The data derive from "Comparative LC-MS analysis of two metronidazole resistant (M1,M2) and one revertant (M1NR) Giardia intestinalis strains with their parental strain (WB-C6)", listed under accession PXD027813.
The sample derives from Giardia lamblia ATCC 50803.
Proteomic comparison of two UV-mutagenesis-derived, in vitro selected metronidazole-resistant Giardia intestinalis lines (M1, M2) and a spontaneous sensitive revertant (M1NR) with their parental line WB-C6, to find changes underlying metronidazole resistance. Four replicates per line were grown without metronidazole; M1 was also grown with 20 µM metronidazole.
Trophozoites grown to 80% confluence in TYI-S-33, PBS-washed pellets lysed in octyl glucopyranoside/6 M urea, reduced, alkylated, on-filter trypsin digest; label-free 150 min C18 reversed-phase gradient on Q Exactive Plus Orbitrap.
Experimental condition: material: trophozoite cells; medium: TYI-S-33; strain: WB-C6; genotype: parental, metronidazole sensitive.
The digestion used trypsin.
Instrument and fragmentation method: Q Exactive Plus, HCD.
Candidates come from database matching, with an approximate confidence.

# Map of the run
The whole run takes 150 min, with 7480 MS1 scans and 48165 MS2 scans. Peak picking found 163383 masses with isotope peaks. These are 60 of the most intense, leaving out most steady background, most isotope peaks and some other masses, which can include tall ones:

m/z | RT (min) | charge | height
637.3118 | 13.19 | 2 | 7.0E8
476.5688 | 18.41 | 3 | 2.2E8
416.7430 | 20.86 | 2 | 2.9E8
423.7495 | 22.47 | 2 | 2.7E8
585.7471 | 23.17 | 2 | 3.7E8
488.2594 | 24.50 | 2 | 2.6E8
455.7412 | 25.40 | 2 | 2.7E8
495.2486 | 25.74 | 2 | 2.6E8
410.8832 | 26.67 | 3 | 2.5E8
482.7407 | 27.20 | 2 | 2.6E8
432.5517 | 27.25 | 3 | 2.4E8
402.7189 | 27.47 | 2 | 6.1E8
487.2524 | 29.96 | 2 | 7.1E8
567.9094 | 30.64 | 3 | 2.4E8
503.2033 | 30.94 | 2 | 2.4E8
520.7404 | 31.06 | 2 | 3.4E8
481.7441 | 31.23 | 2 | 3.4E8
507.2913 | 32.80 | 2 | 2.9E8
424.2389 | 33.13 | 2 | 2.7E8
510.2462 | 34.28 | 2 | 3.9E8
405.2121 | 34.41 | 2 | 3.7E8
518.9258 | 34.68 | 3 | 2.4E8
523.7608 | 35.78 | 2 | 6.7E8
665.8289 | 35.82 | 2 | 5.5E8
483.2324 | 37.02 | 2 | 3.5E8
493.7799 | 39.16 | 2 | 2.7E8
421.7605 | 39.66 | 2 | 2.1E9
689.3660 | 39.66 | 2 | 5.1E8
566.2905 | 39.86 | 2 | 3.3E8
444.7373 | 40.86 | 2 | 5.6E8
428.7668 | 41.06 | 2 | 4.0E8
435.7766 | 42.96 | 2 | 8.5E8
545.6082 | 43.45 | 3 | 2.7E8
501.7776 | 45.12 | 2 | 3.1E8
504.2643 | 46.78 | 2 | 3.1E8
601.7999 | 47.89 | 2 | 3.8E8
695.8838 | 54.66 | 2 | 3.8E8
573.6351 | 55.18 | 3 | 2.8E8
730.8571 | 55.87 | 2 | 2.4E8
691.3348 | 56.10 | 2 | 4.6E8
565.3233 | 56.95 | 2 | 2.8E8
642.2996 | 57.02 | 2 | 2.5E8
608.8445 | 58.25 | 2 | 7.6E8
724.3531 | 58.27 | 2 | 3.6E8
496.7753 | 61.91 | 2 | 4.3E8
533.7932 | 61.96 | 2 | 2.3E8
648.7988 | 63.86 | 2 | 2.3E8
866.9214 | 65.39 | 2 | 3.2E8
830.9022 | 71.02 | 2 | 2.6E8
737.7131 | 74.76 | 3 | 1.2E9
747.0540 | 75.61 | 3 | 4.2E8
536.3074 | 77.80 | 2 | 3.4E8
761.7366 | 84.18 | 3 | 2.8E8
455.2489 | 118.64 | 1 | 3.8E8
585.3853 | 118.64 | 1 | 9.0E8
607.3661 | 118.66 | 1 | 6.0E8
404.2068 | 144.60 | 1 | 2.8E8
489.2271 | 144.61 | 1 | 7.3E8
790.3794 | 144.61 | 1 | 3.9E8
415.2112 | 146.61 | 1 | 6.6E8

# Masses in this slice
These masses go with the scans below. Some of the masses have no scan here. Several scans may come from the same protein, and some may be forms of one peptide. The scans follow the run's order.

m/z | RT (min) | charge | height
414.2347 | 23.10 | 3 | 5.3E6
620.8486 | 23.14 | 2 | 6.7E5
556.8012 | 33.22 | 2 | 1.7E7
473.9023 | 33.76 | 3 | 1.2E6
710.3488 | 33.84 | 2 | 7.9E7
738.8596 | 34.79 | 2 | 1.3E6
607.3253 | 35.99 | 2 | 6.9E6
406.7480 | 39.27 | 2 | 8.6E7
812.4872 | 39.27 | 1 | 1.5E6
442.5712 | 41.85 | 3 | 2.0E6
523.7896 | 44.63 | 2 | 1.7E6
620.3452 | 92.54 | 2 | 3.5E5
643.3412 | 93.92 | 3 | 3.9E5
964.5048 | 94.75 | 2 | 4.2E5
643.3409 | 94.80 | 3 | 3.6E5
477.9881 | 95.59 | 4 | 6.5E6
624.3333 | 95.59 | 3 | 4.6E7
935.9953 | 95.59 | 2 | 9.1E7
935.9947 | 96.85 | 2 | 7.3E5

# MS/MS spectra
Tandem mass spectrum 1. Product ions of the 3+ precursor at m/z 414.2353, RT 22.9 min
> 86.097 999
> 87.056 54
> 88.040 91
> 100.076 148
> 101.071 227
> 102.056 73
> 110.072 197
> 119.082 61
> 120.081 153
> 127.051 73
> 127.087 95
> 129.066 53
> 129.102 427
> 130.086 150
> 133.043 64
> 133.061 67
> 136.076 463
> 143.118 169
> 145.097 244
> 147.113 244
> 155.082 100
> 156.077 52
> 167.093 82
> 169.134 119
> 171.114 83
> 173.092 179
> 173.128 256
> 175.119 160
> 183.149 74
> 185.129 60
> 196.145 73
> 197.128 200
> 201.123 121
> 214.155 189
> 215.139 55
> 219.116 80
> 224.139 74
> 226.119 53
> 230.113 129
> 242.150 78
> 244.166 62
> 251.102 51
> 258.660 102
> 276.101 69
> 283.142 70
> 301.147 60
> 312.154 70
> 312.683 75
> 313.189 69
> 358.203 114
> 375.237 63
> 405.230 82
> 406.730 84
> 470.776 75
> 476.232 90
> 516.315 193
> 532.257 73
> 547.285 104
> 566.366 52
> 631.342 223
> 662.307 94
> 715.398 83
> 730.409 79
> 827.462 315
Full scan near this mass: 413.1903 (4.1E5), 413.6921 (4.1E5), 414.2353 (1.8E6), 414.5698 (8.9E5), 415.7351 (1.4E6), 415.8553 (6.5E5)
First choice: ATQLPVDGPSKK
Posterior probability: 0.99
From: Glyceraldehyde-3-phosphate dehydrogenase 1 (GAP1, P53429)
Fragment ions: 86.097 [immonium L/I]; 88.040 [immonium D]; 101.071 [immonium Q]; 129.102 [y1-H2O+]; 130.086 [y1-NH3+]; 145.097 [a2+]; 147.113 [y1+]; 155.082 [b2-H2O+]; 173.092 [b2+]; 258.660 [y5++]; 283.142 [b3-H2O+]; 301.147 [b3+]; 312.154 [int(PVD)]; 313.189 [int(PSK)]; 405.230 [y8-H2O++]; 470.776 [y9++]; 516.315 [y5+]; 631.342 [y6+]; 730.409 [y7+]; 827.462 [y8+]

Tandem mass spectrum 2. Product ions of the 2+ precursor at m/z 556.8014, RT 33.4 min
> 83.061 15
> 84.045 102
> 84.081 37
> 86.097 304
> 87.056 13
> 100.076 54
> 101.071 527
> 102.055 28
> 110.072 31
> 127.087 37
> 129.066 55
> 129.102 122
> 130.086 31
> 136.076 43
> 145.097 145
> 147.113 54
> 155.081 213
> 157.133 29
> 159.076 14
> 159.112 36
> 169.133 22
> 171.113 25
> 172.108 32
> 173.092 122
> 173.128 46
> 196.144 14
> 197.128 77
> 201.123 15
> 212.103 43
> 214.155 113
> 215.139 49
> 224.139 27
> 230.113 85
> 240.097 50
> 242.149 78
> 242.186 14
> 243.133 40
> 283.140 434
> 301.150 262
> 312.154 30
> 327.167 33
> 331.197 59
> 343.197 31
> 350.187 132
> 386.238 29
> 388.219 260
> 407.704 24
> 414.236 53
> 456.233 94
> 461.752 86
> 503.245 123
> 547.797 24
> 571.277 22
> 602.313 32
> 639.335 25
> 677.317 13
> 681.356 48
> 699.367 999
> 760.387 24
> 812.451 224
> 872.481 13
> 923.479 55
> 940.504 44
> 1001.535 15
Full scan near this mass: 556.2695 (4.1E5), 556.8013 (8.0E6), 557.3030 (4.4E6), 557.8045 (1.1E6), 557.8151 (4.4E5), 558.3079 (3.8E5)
Compared with scan 1, this peptide measures about 128.10 Da lighter. Shared peaks include that scan's b2+, b3+ and y1+. Shifted by that mass: scan 1's y5+ to 388.219 (y4+ here), y6+ to 503.245 (y5+ here), y7+ to 602.313 (y6+ here), y8+ to 699.367 (y7+ here).
First choice: ATQLPVDGPSK
Posterior probability: 0.99
From: Glyceraldehyde-3-phosphate dehydrogenase 1 (GAP1, P53429)
Fragment ions: 84.045 [immonium Q-NH3]; 84.081 [immonium K-NH3]; 86.097 [immonium L/I]; 101.071 [immonium Q]; 129.102 [y1-H2O+]; 130.086 [y1-NH3+]; 145.097 [a2+]; 147.113 [y1+]; 155.081 [b2-H2O+]; 169.133 [int(PV-CO)]; 173.092 [b2+]; 197.128 [int(PV)]; 212.103 [int(TQ-H2O)]; 214.155 [int(QL-CO)]; 230.113 [int(TQ)]; 242.149 [int(QL)]; 283.140 [b3-H2O+]; 301.150 [b3+]; 312.154 [int(PVD)]; 331.197 [y3+]; 343.197 [int(TQL)]; 350.187 [y7++]; 386.238 [a4+]; 388.219 [y4+]; 414.236 [b4+]; 461.752 [y9-H2O++]; 503.245 [y5+]; 547.797 [prec-H2O++]; 602.313 [y6+]; 681.356 [y7-H2O+]; 699.367 [y7+]; 812.451 [y8+]; 923.479 [y9-NH3+]; 940.504 [y9+]

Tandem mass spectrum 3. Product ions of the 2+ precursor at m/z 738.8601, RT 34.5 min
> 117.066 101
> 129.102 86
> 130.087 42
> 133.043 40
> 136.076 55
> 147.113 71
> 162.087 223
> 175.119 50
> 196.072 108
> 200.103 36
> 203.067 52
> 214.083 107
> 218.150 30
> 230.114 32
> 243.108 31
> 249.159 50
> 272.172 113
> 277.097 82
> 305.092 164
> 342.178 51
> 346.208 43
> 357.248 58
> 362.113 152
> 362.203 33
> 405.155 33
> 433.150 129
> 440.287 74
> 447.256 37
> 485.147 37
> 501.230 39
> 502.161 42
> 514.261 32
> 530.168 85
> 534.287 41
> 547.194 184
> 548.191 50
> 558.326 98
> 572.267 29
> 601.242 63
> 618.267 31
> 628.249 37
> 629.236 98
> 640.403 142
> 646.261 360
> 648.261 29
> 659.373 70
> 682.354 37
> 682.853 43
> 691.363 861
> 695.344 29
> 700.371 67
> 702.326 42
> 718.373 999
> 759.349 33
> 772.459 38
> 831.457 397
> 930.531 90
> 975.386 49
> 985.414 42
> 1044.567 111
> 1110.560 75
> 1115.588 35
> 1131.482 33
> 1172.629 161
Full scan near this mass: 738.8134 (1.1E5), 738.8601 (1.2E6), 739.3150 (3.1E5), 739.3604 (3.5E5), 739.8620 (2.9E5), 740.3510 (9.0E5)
First choice: [Carbamidomethyl]-SC[Carbamidomethyl]GANVIPSSTGAAK
Posterior probability: 0.70
Runners-up: none of these, 0.30
From: Glyceraldehyde-3-phosphate dehydrogenase 1 (GAP1, P53429), if the peptide is right
Fragment ions: 117.066 [a1+]; 129.102 [y1-H2O+]; 130.087 [y1-NH3+]; 133.043 [immonium C(cam)]; 147.113 [y1+]; 200.103 [int(GAA)]; 218.150 [y2+]; 230.114 [int(TGA)]; 243.108 [int(GAN)]; 277.097 [a2+]; 305.092 [b2+]; 342.178 [int(GANV)]; 346.208 [y4+]; 362.113 [b3+]; 405.155 [a4+]; 433.150 [b4+]; 447.256 [y5+]; 501.230 [int(PSSTGA)]; 530.168 [b5-NH3+]; 534.287 [y6+]; 547.194 [b5+]; 618.267 [a6+]; 628.249 [b6-H2O+]; 629.236 [b6-NH3+]; 646.261 [b6+]; 718.373 [y8+]; 759.349 [b7+]; 831.457 [y9+]; 930.531 [y10+]; 1044.567 [y11+]; 1172.629 [y13+]

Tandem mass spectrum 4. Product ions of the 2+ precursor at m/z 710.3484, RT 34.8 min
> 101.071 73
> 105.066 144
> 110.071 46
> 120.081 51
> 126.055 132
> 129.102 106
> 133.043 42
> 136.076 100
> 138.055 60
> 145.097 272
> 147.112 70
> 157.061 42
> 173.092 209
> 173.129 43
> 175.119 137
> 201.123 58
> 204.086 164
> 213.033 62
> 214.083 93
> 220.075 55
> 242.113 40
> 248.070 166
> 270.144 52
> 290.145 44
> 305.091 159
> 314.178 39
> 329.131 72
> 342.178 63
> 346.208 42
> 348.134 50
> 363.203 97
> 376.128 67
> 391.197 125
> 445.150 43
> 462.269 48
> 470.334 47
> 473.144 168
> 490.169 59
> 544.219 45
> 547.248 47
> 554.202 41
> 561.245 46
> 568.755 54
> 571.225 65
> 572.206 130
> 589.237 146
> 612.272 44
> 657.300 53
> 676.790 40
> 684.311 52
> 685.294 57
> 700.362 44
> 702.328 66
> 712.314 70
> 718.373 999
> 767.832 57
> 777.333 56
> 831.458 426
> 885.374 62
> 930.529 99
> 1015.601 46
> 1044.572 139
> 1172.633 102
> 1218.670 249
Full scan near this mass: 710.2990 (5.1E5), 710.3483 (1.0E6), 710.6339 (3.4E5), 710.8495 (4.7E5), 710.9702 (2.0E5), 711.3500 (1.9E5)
First choice: SC[Carbamidomethyl]GANVIPSSTGAAK
Posterior probability: 0.99
From: Glyceraldehyde-3-phosphate dehydrogenase 1 (GAP1, P53429)
Fragment ions: 129.102 [y1-H2O+]; 133.043 [immonium C(cam)]; 147.112 [y1+]; 201.123 [y2-NH3+]; 220.075 [a2+]; 248.070 [b2+]; 305.091 [b3+]; 342.178 [int(GANV)]; 346.208 [y4+]; 348.134 [a4+]; 376.128 [b4+]; 473.144 [b5-NH3+]; 490.169 [b5+]; 561.245 [a6+]; 571.225 [b6-H2O+]; 589.237 [b6+]; 684.311 [b7-H2O+]; 685.294 [b7-NH3+]; 700.362 [y8-H2O+]; 702.328 [b7+]; 718.373 [y8+]; 831.458 [y9+]; 930.529 [y10+]; 1044.572 [y11+]; 1172.633 [y13+]

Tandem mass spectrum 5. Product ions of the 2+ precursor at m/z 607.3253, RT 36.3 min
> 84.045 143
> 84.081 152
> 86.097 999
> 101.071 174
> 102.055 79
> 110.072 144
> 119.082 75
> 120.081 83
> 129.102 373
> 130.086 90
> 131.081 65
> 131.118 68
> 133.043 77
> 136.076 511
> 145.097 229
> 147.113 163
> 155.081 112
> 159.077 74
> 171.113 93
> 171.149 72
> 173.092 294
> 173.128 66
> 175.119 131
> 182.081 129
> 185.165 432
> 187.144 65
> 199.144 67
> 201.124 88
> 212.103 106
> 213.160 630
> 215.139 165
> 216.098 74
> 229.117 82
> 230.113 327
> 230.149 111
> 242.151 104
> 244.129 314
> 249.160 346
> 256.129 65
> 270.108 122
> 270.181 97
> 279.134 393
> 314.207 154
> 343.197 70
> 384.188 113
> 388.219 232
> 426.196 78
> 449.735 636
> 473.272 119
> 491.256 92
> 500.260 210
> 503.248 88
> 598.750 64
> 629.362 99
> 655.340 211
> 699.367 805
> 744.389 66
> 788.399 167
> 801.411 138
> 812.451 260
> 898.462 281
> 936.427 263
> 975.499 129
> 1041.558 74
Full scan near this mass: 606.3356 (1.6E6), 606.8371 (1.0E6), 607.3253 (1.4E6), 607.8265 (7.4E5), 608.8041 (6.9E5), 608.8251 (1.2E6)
Relative to scan 2, this peptide measures about 101.05 Da heavier. The peaks in common include scan 2's y1+, y4+, y5+, y7+ and y8+. Moved by the same mass: that scan's y9+ to 1041.558 (y10+ here).
First choice: TATQLPVDGPSK
Posterior probability: 0.99
From: Glyceraldehyde-3-phosphate dehydrogenase 1 (GAP1, P53429)
Fragment ions: 84.045 [immonium Q-NH3]; 84.081 [immonium K-NH3]; 86.097 [immonium L/I]; 101.071 [immonium Q]; 129.102 [y1-H2O+]; 130.086 [y1-NH3+]; 145.097 [a2+]; 147.113 [y1+]; 155.081 [b2-H2O+]; 173.092 [b2+]; 256.129 [b3-H2O+]; 270.108 [int(DGP)]; 343.197 [int(TQL)]; 384.188 [b4-H2O+]; 388.219 [y4+]; 503.248 [y5+]; 699.367 [y7+]; 812.451 [y8+]; 1041.558 [y10+]

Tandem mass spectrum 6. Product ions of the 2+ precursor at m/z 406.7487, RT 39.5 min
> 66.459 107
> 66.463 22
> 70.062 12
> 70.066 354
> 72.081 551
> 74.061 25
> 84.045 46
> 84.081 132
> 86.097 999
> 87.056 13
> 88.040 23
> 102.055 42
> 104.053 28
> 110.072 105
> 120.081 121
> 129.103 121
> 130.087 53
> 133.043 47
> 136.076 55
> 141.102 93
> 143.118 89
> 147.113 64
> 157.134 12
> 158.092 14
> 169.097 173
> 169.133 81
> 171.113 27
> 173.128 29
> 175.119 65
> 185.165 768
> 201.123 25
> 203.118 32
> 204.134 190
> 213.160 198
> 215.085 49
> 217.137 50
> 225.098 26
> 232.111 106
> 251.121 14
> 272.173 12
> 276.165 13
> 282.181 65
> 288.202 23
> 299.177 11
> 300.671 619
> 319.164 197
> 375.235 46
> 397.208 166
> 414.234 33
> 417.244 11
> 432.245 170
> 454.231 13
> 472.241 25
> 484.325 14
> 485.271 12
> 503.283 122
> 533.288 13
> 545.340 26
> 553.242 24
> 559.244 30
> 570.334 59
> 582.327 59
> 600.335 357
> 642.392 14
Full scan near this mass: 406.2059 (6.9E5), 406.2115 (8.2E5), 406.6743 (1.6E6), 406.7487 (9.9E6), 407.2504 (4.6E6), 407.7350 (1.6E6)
First choice: VLPALN[Deamidated]GK
Posterior probability: 0.99
From: Glyceraldehyde-3-phosphate dehydrogenase 1 (GAP1, P53429)
Fragment ions: 70.066 [immonium P]; 72.081 [immonium V]; 84.081 [immonium K-NH3]; 86.097 [immonium L/I]; 129.103 [y1-H2O+]; 130.087 [y1-NH3+]; 141.102 [int(PA-CO)]; 147.113 [y1+]; 169.097 [int(PA)]; 185.165 [a2+]; 204.134 [y2+]; 213.160 [b2+]; 282.181 [int(LPA)]; 300.671 [y6++]; 319.164 [y3+]; 397.208 [int(PALN[Deamidated])]; 414.234 [y4-H2O+]; 432.245 [y4+]; 454.231 [int(PALN[Deamidated]G)]; 503.283 [y5+]; 600.335 [y6+]

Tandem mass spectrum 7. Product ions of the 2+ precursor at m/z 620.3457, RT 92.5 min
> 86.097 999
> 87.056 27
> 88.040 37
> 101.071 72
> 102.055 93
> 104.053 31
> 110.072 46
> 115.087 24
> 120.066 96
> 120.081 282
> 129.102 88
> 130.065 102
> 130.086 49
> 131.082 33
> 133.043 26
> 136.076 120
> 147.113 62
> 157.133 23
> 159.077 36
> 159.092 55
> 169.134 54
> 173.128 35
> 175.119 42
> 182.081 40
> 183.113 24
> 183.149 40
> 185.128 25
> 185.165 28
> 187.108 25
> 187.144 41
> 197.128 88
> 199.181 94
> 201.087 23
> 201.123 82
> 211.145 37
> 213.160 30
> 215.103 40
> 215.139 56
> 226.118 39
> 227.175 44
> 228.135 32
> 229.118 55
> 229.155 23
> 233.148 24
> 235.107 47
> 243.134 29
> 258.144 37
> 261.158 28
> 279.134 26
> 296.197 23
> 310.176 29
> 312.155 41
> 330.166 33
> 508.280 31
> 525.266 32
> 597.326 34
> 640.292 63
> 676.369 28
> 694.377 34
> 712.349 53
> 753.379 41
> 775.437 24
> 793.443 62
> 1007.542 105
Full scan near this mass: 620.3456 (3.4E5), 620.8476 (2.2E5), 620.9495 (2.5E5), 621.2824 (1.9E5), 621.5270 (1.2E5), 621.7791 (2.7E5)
First choice: VPVPDVSVVDLT
Posterior probability: 0.99
From: Glyceraldehyde-3-phosphate dehydrogenase 1 (GAP1, P53429)
Fragment ions: 86.097 [immonium L/I]; 88.040 [immonium D]; 102.055 [y1-H2O+]; 120.066 [y1+]; 169.134 [a2+]; 187.108 [int(VS)]; 197.128 [b2+]; 201.123 [int(DL-CO)]; 215.103 [int(DV)]; 215.139 [y2-H2O+]; 229.118 [int(DL)]; 233.148 [y2+]; 296.197 [b3+]; 312.155 [int(VPD)]; 330.166 [y3-H2O+]; 508.280 [b5+]; 597.326 [int(PDVSVV)]; 676.369 [b7-H2O+]; 694.377 [b7+]; 775.437 [b8-H2O+]; 793.443 [b8+]; 1007.542 [b10+]

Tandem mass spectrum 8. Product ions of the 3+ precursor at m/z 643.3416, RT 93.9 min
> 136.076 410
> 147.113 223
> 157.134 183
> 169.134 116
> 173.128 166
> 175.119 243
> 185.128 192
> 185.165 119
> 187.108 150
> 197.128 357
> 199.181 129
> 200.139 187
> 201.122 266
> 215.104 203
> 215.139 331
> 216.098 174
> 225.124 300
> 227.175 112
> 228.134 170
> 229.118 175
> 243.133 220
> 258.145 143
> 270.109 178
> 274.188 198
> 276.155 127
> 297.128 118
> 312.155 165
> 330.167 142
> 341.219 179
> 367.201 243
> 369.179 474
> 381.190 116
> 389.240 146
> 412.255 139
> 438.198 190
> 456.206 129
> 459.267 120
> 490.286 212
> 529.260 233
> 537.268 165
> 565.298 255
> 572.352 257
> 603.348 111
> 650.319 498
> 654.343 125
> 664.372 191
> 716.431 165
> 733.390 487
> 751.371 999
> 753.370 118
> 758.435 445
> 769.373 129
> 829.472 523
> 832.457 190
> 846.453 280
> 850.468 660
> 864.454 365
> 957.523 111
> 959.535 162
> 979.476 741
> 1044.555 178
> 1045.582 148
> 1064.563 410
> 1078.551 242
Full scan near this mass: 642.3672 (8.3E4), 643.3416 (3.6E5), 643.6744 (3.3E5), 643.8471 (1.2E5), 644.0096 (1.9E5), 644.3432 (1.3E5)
First choice: VPVPD[Carbamidomethyl]VSVVDLTC[Carbamidomethyl]TLEK
Posterior probability: 0.70
Runners-up: none of these, 0.30
From: Glyceraldehyde-3-phosphate dehydrogenase 1 (GAP1, P53429), if the peptide is right
Fragment ions: 147.113 [y1+]; 169.134 [a2+]; 187.108 [int(VS)]; 197.128 [b2+]; 201.122 [int(DL-CO)]; 215.104 [int(VD)]; 215.139 [int(LT)]; 225.124 [int(LE-H2O)]; 229.118 [int(DL)]; 243.133 [int(LE)]; 258.145 [y2-H2O+]; 270.109 [int(PD[Carbamidomethyl])]; 276.155 [y2+]; 312.155 [int(DLT-H2O)]; 330.167 [int(DLT)]; 369.179 [int(VPD[Carbamidomethyl])]; 389.240 [y3+]; 456.206 [int(PD[Carbamidomethyl]VS)]; 490.286 [y4+]; 565.298 [b5+]; 650.319 [y5+]; 654.343 [int(PD[Carbamidomethyl]VSVV)]; 664.372 [b6+]; 733.390 [b7-H2O+]; 751.371 [y6+]; 832.457 [b8-H2O+]; 850.468 [b8+]; 864.454 [y7+]; 979.476 [y8+]; 1064.563 [b10+]; 1078.551 [y9+]

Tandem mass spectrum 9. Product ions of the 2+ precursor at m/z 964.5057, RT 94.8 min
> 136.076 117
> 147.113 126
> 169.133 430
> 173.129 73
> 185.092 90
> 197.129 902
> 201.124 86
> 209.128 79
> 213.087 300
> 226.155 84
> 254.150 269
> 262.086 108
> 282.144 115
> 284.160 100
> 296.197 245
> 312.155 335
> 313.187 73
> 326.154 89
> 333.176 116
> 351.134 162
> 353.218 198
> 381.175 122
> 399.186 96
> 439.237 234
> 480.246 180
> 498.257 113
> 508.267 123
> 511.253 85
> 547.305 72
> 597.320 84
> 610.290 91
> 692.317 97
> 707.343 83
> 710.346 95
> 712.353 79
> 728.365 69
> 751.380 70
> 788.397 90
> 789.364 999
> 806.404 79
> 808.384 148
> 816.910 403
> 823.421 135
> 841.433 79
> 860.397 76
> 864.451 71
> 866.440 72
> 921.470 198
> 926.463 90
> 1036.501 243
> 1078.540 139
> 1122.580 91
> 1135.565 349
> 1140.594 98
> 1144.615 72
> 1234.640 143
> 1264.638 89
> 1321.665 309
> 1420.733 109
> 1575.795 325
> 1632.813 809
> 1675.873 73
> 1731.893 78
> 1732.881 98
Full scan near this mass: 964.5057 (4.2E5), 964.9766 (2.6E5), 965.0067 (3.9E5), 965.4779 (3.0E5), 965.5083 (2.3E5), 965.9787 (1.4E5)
Relative to scan 7, this peptide measures about 688.32 Da heavier. Recurring here: scan 7's b2+ and b3+. Shifted by that mass: that scan's y1+ to 808.384 (y6+ here), y2+ to 921.470 (y7+ here).
First choice: VPVPDVSVVDLTC[Carbamidomethyl]TLE[Carbamidomethyl]K
Posterior probability: 0.90
From: Glyceraldehyde-3-phosphate dehydrogenase 1 (GAP1, P53429)
Fragment ions: 147.113 [y1+]; 169.133 [a2+]; 185.092 [int(PD-CO)]; 197.129 [b2+]; 213.087 [int(PD)]; 262.086 [int(TC[Carbamidomethyl])]; 296.197 [b3+]; 312.155 [int(VPD)]; 333.176 [y2+]; 399.186 [int(PDVS)]; 498.257 [int(PDVSV)]; 547.305 [y4+]; 597.320 [int(PDVSVV)]; 707.343 [y5+]; 808.384 [y6+]; 816.910 [y14++]; 866.440 [y15++]; 921.470 [y7+]; 1036.501 [y8+]; 1135.565 [y9+]; 1234.640 [y10+]; 1321.665 [y11+]; 1420.733 [y12+]; 1632.813 [y14+]; 1731.893 [y15+]

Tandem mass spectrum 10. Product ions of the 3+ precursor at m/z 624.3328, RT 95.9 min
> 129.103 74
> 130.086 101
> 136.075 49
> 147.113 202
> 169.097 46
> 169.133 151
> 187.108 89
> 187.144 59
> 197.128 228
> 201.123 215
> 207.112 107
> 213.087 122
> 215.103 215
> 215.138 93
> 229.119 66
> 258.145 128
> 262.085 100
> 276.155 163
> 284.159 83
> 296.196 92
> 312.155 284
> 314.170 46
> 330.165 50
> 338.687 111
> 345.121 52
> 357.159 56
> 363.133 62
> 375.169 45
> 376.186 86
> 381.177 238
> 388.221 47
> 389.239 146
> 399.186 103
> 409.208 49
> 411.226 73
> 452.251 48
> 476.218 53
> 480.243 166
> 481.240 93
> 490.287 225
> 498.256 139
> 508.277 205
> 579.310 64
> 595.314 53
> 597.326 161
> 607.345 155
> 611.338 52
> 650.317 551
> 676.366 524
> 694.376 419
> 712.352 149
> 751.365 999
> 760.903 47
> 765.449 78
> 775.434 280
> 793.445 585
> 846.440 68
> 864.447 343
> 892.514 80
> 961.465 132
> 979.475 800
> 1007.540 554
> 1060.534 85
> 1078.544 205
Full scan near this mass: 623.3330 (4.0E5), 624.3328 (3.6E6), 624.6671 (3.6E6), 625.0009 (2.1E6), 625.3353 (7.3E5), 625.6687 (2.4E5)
Against scan 9, this peptide measures about 57.02 Da lighter. Recurring here: that scan's b2+, b3+ and y1+. Shifted by that mass: that scan's y2+ to 276.155, y4+ to 490.287, y5+ to 650.317, y6+ to 751.365, y7+ to 864.447.
First choice: VPVPDVSVVDLTC[Carbamidomethyl]TLEK
Posterior probability: 0.98
From: Glyceraldehyde-3-phosphate dehydrogenase 1 (GAP1, P53429)
Fragment ions: 129.103 [y1-H2O+]; 130.086 [y1-NH3+]; 147.113 [y1+]; 169.097 [int(VS-H2O)]; 169.133 [a2+]; 187.108 [int(VS)]; 187.144 [int(LT-CO)]; 197.128 [b2+]; 201.123 [int(DL-CO)]; 213.087 [int(PD)]; 215.103 [int(DV)]; 215.138 [int(LT)]; 229.119 [int(DL)]; 258.145 [y2-H2O+]; 262.085 [int(TC[Carbamidomethyl])]; 276.155 [y2+]; 296.196 [b3+]; 312.155 [int(VPD)]; 314.170 [int(VVD)]; 330.165 [int(DLT)]; 345.121 [int(TC[Carbamidomethyl]T-H2O)]; 357.159 [int(LTC[Carbamidomethyl]-H2O)]; 363.133 [int(TC[Carbamidomethyl]T)]; 375.169 [int(LTC[Carbamidomethyl])]; 376.186 [y6++]; 389.239 [y3+]; 399.186 [int(PDVS)]; 409.208 [int(PVPD)]; 411.226 [int(VPDV)]; 476.218 [int(LTC[Carbamidomethyl]T)]; 481.240 [y8-H2O++]; 490.287 [y4+]; 498.256 [int(PDVSV)]; 508.277 [b5+]; 597.326 [int(PDVSVV)]; 607.345 [b6+]; 650.317 [y5+]; 676.366 [b7-H2O+]; 694.376 [b7+]; 751.365 [y6+]; 765.449 [a8+]; 775.434 [b8-H2O+]; 793.445 [b8+]; 846.440 [y7-H2O+]; 864.447 [y7+]; 892.514 [b9+]; 961.465 [y8-H2O+]; 979.475 [y8+]; 1007.540 [b10+]; 1060.534 [y9-H2O+]; 1078.544 [y9+]

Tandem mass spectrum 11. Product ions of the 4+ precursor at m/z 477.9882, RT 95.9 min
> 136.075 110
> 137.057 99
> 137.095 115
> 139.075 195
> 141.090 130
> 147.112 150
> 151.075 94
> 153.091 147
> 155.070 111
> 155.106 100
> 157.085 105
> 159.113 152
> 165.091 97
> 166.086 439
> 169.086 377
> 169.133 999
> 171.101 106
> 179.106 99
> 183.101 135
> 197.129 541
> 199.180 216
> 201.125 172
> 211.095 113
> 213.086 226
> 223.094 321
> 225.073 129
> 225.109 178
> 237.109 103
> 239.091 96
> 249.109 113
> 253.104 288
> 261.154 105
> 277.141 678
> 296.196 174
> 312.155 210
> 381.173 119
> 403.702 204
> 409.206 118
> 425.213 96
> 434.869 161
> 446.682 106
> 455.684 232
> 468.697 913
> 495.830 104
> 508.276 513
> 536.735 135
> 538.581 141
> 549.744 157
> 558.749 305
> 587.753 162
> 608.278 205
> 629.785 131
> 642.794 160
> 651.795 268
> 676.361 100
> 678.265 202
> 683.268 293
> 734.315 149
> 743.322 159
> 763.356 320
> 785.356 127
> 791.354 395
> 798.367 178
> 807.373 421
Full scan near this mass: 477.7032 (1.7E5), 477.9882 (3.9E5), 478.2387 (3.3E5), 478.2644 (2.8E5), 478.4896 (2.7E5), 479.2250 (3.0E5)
First choice: VPVPDVSVVDLTC[Carbamidomethyl]TLEK, carrying a calcium ion in place of two protons (+37.947 Da) at an undetermined site
Posterior probability: 0.40
Runners-up: none of these, 0.60
From: Glyceraldehyde-3-phosphate dehydrogenase 1 (GAP1, P53429), if the peptide is right
Fragment ions: 147.112 [y1+]; 169.133 [a2+]; 197.129 [b2+]; 296.196 [b3+]; 312.155 [int(VPD)]; 409.206 [int(PVPD)]; 508.276 [b5+]; 549.744 [y9-H2O++]; 558.749 [y9++]; 608.278 [y10++]; 642.794 [y11-H2O++]; 651.795 [y11++]; 676.361 [b7-H2O+]; 798.367 [y14-H2O++]; 807.373 [y14++]

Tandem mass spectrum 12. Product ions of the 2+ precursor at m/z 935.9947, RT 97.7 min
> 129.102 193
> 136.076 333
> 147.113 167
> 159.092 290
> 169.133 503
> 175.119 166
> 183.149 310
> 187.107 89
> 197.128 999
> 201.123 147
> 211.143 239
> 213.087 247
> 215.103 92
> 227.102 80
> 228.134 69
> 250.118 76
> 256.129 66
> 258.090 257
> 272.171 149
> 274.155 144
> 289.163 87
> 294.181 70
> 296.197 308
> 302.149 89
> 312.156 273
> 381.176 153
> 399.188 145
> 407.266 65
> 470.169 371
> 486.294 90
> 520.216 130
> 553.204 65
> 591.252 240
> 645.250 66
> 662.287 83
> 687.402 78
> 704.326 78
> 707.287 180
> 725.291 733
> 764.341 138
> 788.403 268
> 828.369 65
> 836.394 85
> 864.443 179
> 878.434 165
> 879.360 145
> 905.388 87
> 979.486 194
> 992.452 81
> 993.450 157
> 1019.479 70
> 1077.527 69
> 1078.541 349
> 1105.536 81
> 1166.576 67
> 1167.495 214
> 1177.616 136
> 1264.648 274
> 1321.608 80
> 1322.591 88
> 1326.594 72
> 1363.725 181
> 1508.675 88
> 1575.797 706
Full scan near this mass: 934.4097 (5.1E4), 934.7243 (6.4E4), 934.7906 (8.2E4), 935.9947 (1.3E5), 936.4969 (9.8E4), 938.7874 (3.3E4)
Same neutral mass as scan 10, in a different charge state, but 2 min later. The peaks in common include scan 10's b2+, b3+, y1+, y7+, y8+ and y9+.
First choice: VPVPDVSVVDLTC[Carbamidomethyl]TLEK
Posterior probability: 0.99
From: Glyceraldehyde-3-phosphate dehydrogenase 1 (GAP1, P53429)
Fragment ions: 129.102 [y1-H2O+]; 147.113 [y1+]; 169.133 [a2+]; 197.128 [b2+]; 294.181 [int(PVP)]; 296.197 [b3+]; 312.156 [int(VPD)]; 399.188 [int(PDVS)]; 788.403 [y14++]; 864.443 [y7+]; 979.486 [y8+]; 1078.541 [y9+]; 1177.616 [y10+]; 1264.648 [y11+]; 1363.725 [y12+]; 1575.797 [y14+]
Looks chimeric with: DVFGESELLDLC[Carbamidomethyl]SDNR/2 at m/z 934.92, with 175.119 [y1+]; 215.103 [b2+]; 289.163 [y2+]; 764.341 [y6+]; 879.360 [y7+]; 992.452 [y8+]; 1105.536 [y9+]; 1321.608 [y11+]

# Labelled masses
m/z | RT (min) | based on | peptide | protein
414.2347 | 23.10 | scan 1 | ATQLPVDGPSKK | GAP1
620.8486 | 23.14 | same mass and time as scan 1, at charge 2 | ATQLPVDGPSKK | GAP1
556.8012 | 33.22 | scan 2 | ATQLPVDGPSK | GAP1
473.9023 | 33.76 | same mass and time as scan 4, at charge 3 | SC[Carbamidomethyl]GANVIPSSTGAAK | GAP1
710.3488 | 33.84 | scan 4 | SC[Carbamidomethyl]GANVIPSSTGAAK | GAP1
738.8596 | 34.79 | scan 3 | [Carbamidomethyl]-SC[Carbamidomethyl]GANVIPSSTGAAK (uncertain) | GAP1, if the peptide is right
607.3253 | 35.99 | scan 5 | TATQLPVDGPSK | GAP1
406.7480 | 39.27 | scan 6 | VLPALN[Deamidated]GK | GAP1
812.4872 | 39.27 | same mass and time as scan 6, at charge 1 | VLPALN[Deamidated]GK | GAP1
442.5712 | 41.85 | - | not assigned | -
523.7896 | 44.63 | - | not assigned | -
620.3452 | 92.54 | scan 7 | VPVPDVSVVDLT | GAP1
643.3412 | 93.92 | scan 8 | VPVPD[Carbamidomethyl]VSVVDLTC[Carbamidomethyl]TLEK (uncertain) | GAP1, if the peptide is right
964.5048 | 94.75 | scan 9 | VPVPDVSVVDLTC[Carbamidomethyl]TLE[Carbamidomethyl]K | GAP1
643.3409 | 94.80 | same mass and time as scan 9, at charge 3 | VPVPDVSVVDLTC[Carbamidomethyl]TLE[Carbamidomethyl]K | GAP1
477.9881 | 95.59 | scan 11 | VPVPDVSVVDLTC[Carbamidomethyl]TLEK, carrying a calcium ion in place of two protons (+37.947 Da) at an undetermined site (only a guess) | GAP1, if the peptide is right
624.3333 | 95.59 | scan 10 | VPVPDVSVVDLTC[Carbamidomethyl]TLEK | GAP1
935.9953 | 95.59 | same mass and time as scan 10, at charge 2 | VPVPDVSVVDLTC[Carbamidomethyl]TLEK | GAP1
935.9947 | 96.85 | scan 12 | VPVPDVSVVDLTC[Carbamidomethyl]TLEK | GAP1

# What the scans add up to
- Scans 1, 2, 4, 5, 6, 7, 9, 10 and 12: 7 peptides of Glyceraldehyde-3-phosphate dehydrogenase 1 (GAP1, P53429). These scans cover residues 182-194, 201-215, 220-227 and 235-251 of its 337 residues. Scans 3, 8 and 11 may belong here too.